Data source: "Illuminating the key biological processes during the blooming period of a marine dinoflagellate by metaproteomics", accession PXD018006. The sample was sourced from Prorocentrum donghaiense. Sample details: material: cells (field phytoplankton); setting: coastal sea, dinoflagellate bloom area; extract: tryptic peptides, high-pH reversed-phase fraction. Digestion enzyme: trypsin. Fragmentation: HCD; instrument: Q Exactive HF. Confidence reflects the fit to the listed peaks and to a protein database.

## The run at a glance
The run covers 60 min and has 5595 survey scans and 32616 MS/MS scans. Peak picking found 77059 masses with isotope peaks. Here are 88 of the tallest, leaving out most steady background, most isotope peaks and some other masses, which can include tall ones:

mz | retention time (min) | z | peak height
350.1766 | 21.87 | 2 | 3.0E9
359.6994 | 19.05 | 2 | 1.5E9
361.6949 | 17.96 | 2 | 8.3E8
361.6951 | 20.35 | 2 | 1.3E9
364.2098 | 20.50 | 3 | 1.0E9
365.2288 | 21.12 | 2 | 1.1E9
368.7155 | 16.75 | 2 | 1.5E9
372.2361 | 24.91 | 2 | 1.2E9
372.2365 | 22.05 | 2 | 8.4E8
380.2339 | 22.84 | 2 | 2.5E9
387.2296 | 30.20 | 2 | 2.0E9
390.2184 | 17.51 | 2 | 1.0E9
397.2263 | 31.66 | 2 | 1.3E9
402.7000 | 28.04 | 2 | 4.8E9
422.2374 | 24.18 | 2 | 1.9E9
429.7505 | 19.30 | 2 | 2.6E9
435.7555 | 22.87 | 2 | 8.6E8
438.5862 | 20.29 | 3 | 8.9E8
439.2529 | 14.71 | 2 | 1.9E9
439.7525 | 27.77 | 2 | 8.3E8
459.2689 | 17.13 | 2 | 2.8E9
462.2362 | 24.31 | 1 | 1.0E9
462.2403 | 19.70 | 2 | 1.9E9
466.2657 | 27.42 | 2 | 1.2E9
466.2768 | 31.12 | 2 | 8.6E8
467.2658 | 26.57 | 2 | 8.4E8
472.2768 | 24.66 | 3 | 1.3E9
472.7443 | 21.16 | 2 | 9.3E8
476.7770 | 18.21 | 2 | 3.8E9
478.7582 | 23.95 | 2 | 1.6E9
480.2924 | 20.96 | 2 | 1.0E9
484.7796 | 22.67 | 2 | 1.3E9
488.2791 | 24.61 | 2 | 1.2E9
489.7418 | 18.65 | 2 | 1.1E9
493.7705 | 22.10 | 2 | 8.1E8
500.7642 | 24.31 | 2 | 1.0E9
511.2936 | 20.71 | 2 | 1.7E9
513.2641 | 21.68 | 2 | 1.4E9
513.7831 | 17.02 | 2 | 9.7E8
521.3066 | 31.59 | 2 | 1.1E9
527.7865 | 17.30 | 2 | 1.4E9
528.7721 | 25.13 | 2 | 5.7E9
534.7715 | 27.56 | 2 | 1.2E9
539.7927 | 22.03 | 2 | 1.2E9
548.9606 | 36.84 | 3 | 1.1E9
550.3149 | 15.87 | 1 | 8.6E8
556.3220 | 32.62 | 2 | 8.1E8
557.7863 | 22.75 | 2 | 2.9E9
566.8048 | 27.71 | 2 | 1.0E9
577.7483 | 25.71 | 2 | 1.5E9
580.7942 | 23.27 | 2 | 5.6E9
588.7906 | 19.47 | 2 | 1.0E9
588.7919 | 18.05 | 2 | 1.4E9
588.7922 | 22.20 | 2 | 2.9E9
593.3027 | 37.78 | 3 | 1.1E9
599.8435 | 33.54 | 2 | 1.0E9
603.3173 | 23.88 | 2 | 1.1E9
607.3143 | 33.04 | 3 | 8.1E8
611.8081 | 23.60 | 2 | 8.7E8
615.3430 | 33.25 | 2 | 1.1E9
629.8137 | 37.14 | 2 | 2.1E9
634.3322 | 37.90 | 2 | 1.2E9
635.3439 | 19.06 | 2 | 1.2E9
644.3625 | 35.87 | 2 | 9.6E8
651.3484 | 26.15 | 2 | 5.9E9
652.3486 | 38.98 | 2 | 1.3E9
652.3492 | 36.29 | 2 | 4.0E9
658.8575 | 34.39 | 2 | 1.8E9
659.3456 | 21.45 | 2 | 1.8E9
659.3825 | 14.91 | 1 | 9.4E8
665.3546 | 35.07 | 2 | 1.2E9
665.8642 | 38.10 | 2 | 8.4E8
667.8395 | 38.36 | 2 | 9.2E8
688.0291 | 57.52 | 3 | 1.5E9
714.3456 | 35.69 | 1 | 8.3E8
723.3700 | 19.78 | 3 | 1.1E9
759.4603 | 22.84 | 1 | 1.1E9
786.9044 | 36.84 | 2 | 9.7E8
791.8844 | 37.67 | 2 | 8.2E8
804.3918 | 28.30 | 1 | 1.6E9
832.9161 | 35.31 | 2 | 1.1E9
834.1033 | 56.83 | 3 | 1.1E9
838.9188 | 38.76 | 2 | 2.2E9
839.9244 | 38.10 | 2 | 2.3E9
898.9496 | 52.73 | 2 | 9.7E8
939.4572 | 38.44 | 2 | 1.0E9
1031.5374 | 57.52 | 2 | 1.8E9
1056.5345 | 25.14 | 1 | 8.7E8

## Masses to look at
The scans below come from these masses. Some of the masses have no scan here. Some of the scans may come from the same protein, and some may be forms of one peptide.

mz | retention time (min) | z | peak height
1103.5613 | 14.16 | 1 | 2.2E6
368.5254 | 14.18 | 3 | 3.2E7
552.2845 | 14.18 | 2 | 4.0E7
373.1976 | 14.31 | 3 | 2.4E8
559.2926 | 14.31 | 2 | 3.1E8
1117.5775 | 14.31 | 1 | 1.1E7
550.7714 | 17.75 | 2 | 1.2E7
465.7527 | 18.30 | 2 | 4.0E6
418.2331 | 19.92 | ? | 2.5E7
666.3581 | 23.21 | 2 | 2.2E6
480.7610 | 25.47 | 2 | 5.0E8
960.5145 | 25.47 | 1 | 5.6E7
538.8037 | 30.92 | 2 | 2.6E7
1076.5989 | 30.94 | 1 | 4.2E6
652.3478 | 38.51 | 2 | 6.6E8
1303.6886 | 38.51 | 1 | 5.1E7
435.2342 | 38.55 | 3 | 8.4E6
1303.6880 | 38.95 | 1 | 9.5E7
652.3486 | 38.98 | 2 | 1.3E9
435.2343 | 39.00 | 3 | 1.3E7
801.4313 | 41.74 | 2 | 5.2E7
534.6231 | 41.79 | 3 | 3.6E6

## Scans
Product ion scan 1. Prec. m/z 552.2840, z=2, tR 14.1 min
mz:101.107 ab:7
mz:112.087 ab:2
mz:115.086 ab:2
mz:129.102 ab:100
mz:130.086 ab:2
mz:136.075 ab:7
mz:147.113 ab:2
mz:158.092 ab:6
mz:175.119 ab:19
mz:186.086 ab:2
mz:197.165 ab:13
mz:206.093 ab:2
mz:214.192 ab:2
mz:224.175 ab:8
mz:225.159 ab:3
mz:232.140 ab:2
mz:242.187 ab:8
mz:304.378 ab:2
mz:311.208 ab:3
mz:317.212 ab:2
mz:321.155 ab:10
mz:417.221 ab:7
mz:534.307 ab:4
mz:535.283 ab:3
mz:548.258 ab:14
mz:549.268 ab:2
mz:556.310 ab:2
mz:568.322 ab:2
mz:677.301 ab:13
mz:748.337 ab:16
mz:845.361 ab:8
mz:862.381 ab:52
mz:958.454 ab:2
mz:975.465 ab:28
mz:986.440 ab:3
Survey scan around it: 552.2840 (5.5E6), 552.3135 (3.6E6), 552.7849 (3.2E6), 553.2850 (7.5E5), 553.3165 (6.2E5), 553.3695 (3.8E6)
Explained peaks: y1 at 175.119, y2 at 232.140, y4 at 417.221, y5 at 548.258, y6 at 677.301, y7 at 748.337, y8 at 862.381, y9 at 975.465, b2 at 242.187, b5 at 556.310, y1-NH3 at 158.092, y8-NH3 at 845.361, b2-H2O at 224.175, b2-NH3 at 225.159, a1 at 101.107, a2 at 214.192, int. NA at 186.086, imm(R-NH3) at 112.087
Best candidate: KLNAEMANGR
Est. probability: 0.99
Protein: a variant or close relative of Uncharacterized protein (PCOR1329_LOCUS72770, A0ABN9X2D2, Prorocentrum cordatum)

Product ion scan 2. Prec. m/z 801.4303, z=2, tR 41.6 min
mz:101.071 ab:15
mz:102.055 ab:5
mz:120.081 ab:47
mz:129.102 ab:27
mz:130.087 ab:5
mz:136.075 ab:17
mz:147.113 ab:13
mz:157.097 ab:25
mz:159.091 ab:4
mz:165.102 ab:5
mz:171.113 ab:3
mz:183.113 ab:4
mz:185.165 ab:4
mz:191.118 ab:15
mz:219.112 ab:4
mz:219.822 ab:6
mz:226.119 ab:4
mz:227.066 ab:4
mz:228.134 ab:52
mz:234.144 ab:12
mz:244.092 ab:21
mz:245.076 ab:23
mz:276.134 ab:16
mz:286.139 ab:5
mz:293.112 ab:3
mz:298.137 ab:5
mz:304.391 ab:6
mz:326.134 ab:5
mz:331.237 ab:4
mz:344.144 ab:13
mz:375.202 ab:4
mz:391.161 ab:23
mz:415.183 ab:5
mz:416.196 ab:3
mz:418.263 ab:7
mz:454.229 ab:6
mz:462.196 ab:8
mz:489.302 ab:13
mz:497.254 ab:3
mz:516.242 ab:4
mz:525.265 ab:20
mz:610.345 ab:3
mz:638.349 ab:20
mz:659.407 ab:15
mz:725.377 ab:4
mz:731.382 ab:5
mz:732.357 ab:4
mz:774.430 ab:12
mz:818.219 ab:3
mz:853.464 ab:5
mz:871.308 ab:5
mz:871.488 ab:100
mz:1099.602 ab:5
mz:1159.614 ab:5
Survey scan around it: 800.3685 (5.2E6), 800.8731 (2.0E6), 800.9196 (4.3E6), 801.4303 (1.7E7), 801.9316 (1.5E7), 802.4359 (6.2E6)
Explained peaks: y1 at 147.113, y2 at 234.144, y4 at 418.263, y5 at 489.302, y7 at 659.407, y8 at 774.430, y9 at 871.488, y11 at 1099.602, b2 at 171.113, b7 at 731.382, y1-H2O at 129.102, y1-NH3 at 130.087, y9-H2O at 853.464, int. N(+0.98)GL at 286.139, int. PN(+0.98)GLA at 454.229, int. PN(+0.98)GLAA at 525.265, imm(F) at 120.081
Best candidate: GLAFNDIPN(+0.98)GLAAISK
Est. probability: 0.99
Protein: a variant or close relative of Uncharacterized protein (PCOR1329_LOCUS72770, A0ABN9X2D2, Prorocentrum cordatum)

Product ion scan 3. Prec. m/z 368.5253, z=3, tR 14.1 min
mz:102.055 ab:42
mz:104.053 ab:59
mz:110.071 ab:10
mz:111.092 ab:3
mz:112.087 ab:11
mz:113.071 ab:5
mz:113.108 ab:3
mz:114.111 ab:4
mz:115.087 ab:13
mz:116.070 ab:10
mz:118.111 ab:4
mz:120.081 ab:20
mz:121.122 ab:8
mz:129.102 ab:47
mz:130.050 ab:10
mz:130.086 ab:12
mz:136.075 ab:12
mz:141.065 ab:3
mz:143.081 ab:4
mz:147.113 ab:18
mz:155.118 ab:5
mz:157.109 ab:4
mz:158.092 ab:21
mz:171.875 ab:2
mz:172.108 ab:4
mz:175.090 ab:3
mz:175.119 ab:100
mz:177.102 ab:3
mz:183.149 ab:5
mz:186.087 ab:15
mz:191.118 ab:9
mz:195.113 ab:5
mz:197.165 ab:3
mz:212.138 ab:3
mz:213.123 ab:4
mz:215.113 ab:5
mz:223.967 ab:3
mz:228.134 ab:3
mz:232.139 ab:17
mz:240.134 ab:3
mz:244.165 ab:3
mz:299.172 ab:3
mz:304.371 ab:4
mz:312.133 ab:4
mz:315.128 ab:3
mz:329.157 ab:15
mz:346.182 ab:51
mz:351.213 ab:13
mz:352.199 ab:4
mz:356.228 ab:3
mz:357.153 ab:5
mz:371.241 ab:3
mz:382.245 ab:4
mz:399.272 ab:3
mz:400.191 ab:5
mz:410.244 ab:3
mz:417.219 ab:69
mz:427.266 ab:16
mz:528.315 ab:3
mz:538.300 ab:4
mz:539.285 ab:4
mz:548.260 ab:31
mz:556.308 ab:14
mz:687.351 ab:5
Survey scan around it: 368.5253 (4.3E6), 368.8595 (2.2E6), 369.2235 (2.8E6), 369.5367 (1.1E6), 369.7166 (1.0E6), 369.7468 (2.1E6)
Same neutral mass as scan 1, at another charge and at about the same time. Shared peaks include scan 1's b5, y1, y2, y4 and y5.
Explained peaks: y1 at 175.119, y2 at 232.139, y3 at 346.182, y4 at 417.219, y5 at 548.260, b3 at 356.228, b4 at 427.266, b5 at 556.308, b6 at 687.351, y1-H2O at 157.109, y1-NH3 at 158.092, y2-NH3 at 215.113, y3-NH3 at 329.157, y4-NH3 at 400.191, b5-H2O at 538.300, b5-NH3 at 539.285, a4 at 399.272, a5 at 528.315, int. NA at 186.087, int. LN at 228.134, int. LNA at 299.172, int. NAE at 315.128, imm(E) at 102.055, imm(M) at 104.053, imm(R-NH3) at 112.087
Best candidate: KLNAEMANGR
Est. probability: 0.99
Protein: a variant or close relative of Uncharacterized protein (PCOR1329_LOCUS72770, A0ABN9X2D2, Prorocentrum cordatum)

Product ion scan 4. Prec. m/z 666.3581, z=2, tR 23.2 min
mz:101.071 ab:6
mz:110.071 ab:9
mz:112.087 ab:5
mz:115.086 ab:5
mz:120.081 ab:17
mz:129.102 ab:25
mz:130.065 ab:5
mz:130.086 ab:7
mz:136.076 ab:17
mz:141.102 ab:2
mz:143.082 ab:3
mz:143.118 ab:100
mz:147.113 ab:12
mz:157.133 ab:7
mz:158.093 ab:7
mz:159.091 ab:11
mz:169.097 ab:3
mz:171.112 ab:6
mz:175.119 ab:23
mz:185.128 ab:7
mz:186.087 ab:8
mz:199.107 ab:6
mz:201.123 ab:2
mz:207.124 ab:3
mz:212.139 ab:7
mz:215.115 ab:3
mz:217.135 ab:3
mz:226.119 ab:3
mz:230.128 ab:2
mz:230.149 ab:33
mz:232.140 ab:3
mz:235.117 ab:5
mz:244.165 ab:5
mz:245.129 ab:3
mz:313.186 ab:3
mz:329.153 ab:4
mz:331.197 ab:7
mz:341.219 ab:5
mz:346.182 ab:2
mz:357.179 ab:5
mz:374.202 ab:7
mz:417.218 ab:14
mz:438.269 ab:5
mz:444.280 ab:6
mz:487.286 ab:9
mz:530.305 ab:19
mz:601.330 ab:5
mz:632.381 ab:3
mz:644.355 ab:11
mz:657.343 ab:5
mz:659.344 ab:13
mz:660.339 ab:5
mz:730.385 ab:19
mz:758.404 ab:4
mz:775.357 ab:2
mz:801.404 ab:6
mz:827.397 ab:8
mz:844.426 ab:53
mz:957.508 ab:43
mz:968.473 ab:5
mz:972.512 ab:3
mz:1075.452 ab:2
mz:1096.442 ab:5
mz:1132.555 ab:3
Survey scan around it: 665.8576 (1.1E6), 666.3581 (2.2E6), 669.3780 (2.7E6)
Explained peaks: y1 at 175.119, y2 at 232.140, y3 at 346.182, y4 at 417.218, y5 at 530.305, y6 at 659.344, y7 at 730.385, y8 at 844.426, y9 at 957.508, y1-NH3 at 158.093, y2-NH3 at 215.115, y3-NH3 at 329.153, y7-NH3 2+ at 357.179, y8-NH3 at 827.397, a1 at 101.071, imm(R-NH3) at 112.087
Best candidate: QRSLNAEIANGR at M+3
Est. probability: 0.98
Protein: a variant or close relative of Uncharacterized protein (PCOR1329_LOCUS72770, A0ABN9X2D2, Prorocentrum cordatum)

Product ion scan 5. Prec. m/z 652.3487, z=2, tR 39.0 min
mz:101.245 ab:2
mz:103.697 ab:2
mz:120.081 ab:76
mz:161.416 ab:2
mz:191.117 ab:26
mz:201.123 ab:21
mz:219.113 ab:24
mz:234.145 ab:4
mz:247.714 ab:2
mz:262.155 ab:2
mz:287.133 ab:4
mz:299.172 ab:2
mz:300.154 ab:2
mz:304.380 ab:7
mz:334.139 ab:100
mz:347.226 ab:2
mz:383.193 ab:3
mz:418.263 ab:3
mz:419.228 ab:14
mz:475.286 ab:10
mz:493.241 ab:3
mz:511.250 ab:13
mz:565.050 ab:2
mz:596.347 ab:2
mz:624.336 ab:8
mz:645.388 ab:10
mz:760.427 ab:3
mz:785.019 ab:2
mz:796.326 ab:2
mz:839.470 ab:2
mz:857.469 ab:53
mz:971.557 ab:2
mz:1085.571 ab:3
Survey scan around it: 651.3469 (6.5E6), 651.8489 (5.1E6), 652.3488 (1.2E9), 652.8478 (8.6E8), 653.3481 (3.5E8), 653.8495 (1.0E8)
Explained peaks: y2 at 234.145, y3 at 347.226, y4 at 418.263, y5 at 475.286, y7 at 645.388, y8 at 760.427, y9 at 857.469, y11 at 1085.571, b2 at 219.113, b3 at 334.139, y9-H2O at 839.470, a2 at 191.117, int. IS at 201.123, int. GLGA at 299.172, int. ADI at 300.154, int. IPN(+0.98)G at 383.193, int. PN(+0.98)GLGA at 511.250, imm(F) at 120.081
Best candidate: FADIPN(+0.98)GLGAISK
Est. probability: 0.99
Protein: a variant or close relative of Uncharacterized protein (PCOR1329_LOCUS72770, A0ABN9X2D2, Prorocentrum cordatum)

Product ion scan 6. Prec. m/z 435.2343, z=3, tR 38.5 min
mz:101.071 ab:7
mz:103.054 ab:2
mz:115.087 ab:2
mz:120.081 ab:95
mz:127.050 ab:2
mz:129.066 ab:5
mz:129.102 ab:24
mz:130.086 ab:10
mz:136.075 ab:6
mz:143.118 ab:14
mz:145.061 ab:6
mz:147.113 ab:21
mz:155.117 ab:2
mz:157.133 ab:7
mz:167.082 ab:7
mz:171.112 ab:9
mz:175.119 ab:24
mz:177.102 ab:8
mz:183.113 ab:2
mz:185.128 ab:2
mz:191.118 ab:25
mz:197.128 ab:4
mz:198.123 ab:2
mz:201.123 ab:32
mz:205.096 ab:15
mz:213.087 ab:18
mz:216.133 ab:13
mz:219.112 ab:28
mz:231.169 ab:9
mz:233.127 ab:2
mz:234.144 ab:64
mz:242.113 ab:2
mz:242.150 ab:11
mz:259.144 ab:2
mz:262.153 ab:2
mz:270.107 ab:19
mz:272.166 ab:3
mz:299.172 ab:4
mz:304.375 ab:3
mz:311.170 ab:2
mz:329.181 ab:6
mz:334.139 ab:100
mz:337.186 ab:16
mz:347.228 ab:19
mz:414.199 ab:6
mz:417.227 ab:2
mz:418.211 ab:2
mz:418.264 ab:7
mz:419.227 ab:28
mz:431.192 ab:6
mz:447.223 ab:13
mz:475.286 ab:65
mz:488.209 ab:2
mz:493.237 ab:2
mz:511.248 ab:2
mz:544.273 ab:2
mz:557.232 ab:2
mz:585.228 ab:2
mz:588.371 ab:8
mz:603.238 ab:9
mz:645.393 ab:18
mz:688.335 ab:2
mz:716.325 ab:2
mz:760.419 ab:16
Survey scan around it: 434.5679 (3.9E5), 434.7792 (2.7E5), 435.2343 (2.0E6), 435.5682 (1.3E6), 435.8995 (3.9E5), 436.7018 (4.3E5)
The same neutral mass as scan 5, at another charge. The peaks in common include that scan's b2, b3, y2, y3, y4, y5, y7 and y8.
Explained peaks: y1 at 147.113, y2 at 234.144, y3 at 347.228, y4 at 418.264, y5 at 475.286, y6 at 588.371, y7 at 645.393, y8 at 760.419, b2 at 219.112, b3 at 334.139, b4 at 447.223, b5 at 544.273, b7 at 716.325, y1-H2O at 129.102, y1-NH3 at 130.086, y2-H2O at 216.133, y4-NH3 2+ at 201.123, a2 at 191.118, a4 at 419.227, int. GA-CO at 101.071, int. GA at 129.066, int. GL-CO at 143.118, int. AI-CO at 157.133, int. GL at 171.112, int. AI at 185.128, int. PN(+0.98) at 213.087, int. LGA at 242.150, int. PN(+0.98)G at 270.107, int. GLGA at 299.172, int. GAIS at 329.181, int. PN(+0.98)GLGA at 511.248, imm(F) at 120.081
Best candidate: FADIPN(+0.98)GLGAISK
Est. probability: 0.99
Protein: a variant or close relative of Uncharacterized protein (PCOR1329_LOCUS72770, A0ABN9X2D2, Prorocentrum cordatum)

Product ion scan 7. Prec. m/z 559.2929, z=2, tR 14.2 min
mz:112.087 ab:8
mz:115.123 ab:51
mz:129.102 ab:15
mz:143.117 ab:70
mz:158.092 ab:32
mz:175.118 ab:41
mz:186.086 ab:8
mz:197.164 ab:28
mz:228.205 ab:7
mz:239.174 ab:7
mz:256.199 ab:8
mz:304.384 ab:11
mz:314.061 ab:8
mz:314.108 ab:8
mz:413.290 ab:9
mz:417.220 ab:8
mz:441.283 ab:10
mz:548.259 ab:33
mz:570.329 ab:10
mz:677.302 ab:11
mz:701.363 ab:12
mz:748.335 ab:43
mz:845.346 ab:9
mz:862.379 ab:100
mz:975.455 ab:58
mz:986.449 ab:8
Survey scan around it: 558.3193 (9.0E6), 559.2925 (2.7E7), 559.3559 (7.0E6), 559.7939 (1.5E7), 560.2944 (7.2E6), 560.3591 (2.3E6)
Relative to scan 3, the neutral mass is about 14.02 Da heavier. The peaks in common include that scan's y1, y4 and y5. Moved by the same mass: scan 3's b4 to 441.283, b5 to 570.329, b6 to 701.363.
Explained peaks: y1 at 175.118, y4 at 417.220, y5 at 548.259, y6 at 677.302, y7 at 748.335, y8 at 862.379, y9 at 975.455, b2 at 256.199, b4 at 441.283, b5 at 570.329, b6 at 701.363, y1-NH3 at 158.092, y8-NH3 at 845.346, b2-NH3 at 239.174, a1 at 115.123, a2 at 228.205, int. NA at 186.086, imm(R-NH3) at 112.087
Best candidate: K(+14.02)LNAEMANGR
Est. probability: 0.90
Protein: a variant or close relative of Uncharacterized protein (PCOR1329_LOCUS72770, A0ABN9X2D2, Prorocentrum cordatum)

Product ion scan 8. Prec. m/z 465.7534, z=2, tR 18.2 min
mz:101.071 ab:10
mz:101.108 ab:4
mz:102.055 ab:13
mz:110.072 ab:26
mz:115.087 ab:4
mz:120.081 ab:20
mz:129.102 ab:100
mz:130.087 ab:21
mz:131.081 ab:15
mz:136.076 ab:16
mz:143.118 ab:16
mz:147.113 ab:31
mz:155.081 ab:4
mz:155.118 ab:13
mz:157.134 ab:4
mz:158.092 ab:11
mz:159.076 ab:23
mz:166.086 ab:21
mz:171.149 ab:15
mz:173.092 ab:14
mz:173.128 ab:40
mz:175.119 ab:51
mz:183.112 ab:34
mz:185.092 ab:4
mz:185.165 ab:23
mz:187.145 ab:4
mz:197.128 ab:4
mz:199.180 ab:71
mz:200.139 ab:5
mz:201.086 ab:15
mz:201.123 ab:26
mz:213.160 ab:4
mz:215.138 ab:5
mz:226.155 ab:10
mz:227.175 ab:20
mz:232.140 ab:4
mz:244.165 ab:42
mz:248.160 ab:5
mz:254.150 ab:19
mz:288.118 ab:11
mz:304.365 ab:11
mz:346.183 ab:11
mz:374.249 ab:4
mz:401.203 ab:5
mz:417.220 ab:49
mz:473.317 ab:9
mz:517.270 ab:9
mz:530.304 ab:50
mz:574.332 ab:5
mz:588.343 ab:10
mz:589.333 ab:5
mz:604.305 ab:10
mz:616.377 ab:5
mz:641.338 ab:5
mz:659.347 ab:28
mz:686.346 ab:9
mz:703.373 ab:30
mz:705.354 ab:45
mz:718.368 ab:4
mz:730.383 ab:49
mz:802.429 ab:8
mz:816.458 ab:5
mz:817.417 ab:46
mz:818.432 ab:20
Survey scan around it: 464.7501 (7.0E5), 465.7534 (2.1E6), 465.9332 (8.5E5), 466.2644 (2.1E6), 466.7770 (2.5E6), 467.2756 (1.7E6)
Explained peaks: y1 at 175.119, y2 at 232.140, y3 at 346.183, y4 at 417.220, y5 at 530.304, y6 at 659.347, y7 at 730.383, y8 at 817.417, b2 at 201.123, b4 at 401.203, y1-NH3 at 158.092, y6-H2O at 641.338, b2-H2O at 183.112, b3-H2O at 254.150, a2 at 173.128, a3 at 244.165, int. SAE at 288.118, imm(E) at 102.055
Best candidate: LSAEIANGR
Est. probability: 0.98
Protein: a variant or close relative of Uncharacterized protein (PCOR1329_LOCUS72770, A0ABN9X2D2, Prorocentrum cordatum)

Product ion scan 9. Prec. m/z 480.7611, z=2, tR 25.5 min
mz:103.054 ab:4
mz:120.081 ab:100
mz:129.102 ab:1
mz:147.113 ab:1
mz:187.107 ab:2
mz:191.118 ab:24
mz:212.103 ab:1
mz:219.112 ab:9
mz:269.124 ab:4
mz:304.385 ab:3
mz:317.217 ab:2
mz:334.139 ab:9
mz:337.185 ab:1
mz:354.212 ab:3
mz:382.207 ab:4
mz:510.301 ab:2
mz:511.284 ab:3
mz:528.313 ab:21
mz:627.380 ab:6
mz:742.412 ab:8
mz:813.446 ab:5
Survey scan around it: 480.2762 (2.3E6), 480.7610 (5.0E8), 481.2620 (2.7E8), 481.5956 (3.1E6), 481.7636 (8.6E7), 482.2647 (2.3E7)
Explained peaks: y1 at 147.113, y3 at 317.217, y5 at 528.313, y6 at 627.380, y7 at 742.412, y8 at 813.446, b2 at 219.112, b3 at 334.139, y1-H2O at 129.102, y5-NH3 at 511.284, a2 at 191.118, int. PN at 212.103, int. PNG at 269.124, int. PNGL at 382.207, imm(F) at 120.081
Best candidate: FADVPNGLK
Est. probability: 0.99
Protein: a variant or close relative of Uncharacterized protein (PCOR1329_LOCUS72770, A0ABN9X2D2, Prorocentrum cordatum)

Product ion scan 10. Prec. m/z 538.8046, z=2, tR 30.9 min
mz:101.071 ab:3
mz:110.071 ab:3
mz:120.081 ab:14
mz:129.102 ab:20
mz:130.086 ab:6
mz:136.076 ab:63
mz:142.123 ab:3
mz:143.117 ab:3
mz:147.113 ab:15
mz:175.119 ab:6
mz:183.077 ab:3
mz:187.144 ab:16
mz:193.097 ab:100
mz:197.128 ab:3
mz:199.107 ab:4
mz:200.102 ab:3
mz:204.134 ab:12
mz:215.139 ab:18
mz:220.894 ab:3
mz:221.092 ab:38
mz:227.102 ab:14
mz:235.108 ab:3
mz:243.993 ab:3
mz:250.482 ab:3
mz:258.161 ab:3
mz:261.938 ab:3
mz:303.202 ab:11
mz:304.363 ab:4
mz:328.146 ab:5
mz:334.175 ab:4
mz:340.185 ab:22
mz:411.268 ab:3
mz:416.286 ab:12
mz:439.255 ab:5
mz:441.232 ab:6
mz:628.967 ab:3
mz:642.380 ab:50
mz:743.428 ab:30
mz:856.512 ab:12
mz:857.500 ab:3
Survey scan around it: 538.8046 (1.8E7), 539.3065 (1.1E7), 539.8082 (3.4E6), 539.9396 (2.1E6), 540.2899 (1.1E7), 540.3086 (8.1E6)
Explained peaks: y1 at 147.113, y2 at 204.134, y3 at 303.202, y4 at 416.286, y6 at 642.380, y7 at 743.428, y8 at 856.512, b2 at 221.092, b3 at 334.175, y1-H2O at 129.102, y1-NH3 at 130.086, a2 at 193.097, int. IT-CO at 187.144, int. IT-H2O at 197.128, int. TP at 199.107, int. IT at 215.139, int. PE at 227.102, int. PEL at 340.185, int. PELV at 439.255, int. ITPE at 441.232, imm(Y) at 136.076
Best candidate: GYITPELVGK
Est. probability: 0.99
Protein: a variant or close relative of Uncharacterized protein (PCOR1329_LOCUS72770, A0ABN9X2D2, Prorocentrum cordatum)

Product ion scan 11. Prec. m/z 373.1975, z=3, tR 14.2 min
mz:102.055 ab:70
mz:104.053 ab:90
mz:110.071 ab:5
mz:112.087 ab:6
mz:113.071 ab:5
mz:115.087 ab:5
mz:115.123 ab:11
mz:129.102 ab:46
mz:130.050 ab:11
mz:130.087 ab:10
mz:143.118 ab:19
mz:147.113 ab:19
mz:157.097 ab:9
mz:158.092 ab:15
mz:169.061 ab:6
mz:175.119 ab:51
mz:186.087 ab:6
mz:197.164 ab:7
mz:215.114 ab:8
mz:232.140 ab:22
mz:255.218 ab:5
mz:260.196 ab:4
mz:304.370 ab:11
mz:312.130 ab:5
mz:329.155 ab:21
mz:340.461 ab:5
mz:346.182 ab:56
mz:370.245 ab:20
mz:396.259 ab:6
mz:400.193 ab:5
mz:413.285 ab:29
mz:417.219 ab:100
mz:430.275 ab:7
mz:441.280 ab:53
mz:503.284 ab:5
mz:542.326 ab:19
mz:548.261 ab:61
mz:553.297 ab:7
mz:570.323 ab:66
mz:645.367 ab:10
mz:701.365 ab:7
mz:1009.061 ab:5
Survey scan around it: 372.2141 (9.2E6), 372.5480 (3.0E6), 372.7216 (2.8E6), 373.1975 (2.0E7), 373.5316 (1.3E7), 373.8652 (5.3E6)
The same neutral mass as scan 7, in a different charge state and at about the same time. Shared peaks include that scan's b4, b5, b6, y1, y4 and y5.
Explained peaks: y1 at 175.119, y2 at 232.140, y3 at 346.182, y4 at 417.219, y5 at 548.261, b3 at 370.245, b4 at 441.280, b5 at 570.323, b6 at 701.365, y1-NH3 at 158.092, y2-NH3 at 215.114, y3-NH3 at 329.155, y4-NH3 at 400.193, b5-NH3 at 553.297, a1 at 115.123, a4 at 413.285, a5 at 542.326, int. NA at 186.087, imm(E) at 102.055, imm(M) at 104.053, imm(R-NH3) at 112.087
Best candidate: K(+14.02)LNAEMANGR
Est. probability: 0.85
Protein: a variant or close relative of Uncharacterized protein (PCOR1329_LOCUS72770, A0ABN9X2D2, Prorocentrum cordatum)

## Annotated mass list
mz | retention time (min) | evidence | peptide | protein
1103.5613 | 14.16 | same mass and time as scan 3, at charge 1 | KLNAEMANGR | a variant or close relative of Uncharacterized protein (A0ABN9X2D2)
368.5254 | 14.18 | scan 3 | KLNAEMANGR | a variant or close relative of Uncharacterized protein (A0ABN9X2D2)
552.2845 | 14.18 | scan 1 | KLNAEMANGR | a variant or close relative of Uncharacterized protein (A0ABN9X2D2)
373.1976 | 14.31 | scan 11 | K(+14.02)LNAEMANGR | a variant or close relative of Uncharacterized protein (A0ABN9X2D2)
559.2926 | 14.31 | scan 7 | K(+14.02)LNAEMANGR | a variant or close relative of Uncharacterized protein (A0ABN9X2D2)
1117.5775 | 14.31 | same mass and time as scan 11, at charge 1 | K(+14.02)LNAEMANGR | a variant or close relative of Uncharacterized protein (A0ABN9X2D2)
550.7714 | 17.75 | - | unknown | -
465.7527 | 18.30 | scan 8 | LSAEIANGR | a variant or close relative of Uncharacterized protein (A0ABN9X2D2)
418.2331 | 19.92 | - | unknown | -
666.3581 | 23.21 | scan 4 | QRSLNAEIANGR at M+3 | a variant or close relative of Uncharacterized protein (A0ABN9X2D2)
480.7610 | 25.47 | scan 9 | FADVPNGLK | a variant or close relative of Uncharacterized protein (A0ABN9X2D2)
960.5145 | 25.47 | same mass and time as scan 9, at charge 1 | FADVPNGLK | a variant or close relative of Uncharacterized protein (A0ABN9X2D2)
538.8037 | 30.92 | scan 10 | GYITPELVGK | a variant or close relative of Uncharacterized protein (A0ABN9X2D2)
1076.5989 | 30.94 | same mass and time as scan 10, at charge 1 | GYITPELVGK | a variant or close relative of Uncharacterized protein (A0ABN9X2D2)
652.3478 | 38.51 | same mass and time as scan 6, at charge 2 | FADIPN(+0.98)GLGAISK | a variant or close relative of Uncharacterized protein (A0ABN9X2D2)
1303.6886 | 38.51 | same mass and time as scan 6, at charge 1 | FADIPN(+0.98)GLGAISK | a variant or close relative of Uncharacterized protein (A0ABN9X2D2)
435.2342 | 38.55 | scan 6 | FADIPN(+0.98)GLGAISK | a variant or close relative of Uncharacterized protein (A0ABN9X2D2)
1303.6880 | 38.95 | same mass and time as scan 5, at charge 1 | FADIPN(+0.98)GLGAISK | a variant or close relative of Uncharacterized protein (A0ABN9X2D2)
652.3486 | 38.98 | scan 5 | FADIPN(+0.98)GLGAISK | a variant or close relative of Uncharacterized protein (A0ABN9X2D2)
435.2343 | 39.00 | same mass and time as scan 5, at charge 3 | FADIPN(+0.98)GLGAISK | a variant or close relative of Uncharacterized protein (A0ABN9X2D2)
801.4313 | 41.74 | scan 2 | GLAFNDIPN(+0.98)GLAAISK | a variant or close relative of Uncharacterized protein (A0ABN9X2D2)
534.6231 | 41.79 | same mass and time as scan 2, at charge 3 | GLAFNDIPN(+0.98)GLAAISK | a variant or close relative of Uncharacterized protein (A0ABN9X2D2)

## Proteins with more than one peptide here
- Scans 1, 2, 3, 4, 5, 6, 7, 8, 9, 10 and 11: 7 peptides of Uncharacterized protein (PCOR1329_LOCUS72770, A0ABN9X2D2, Prorocentrum cordatum) or of its close relatives.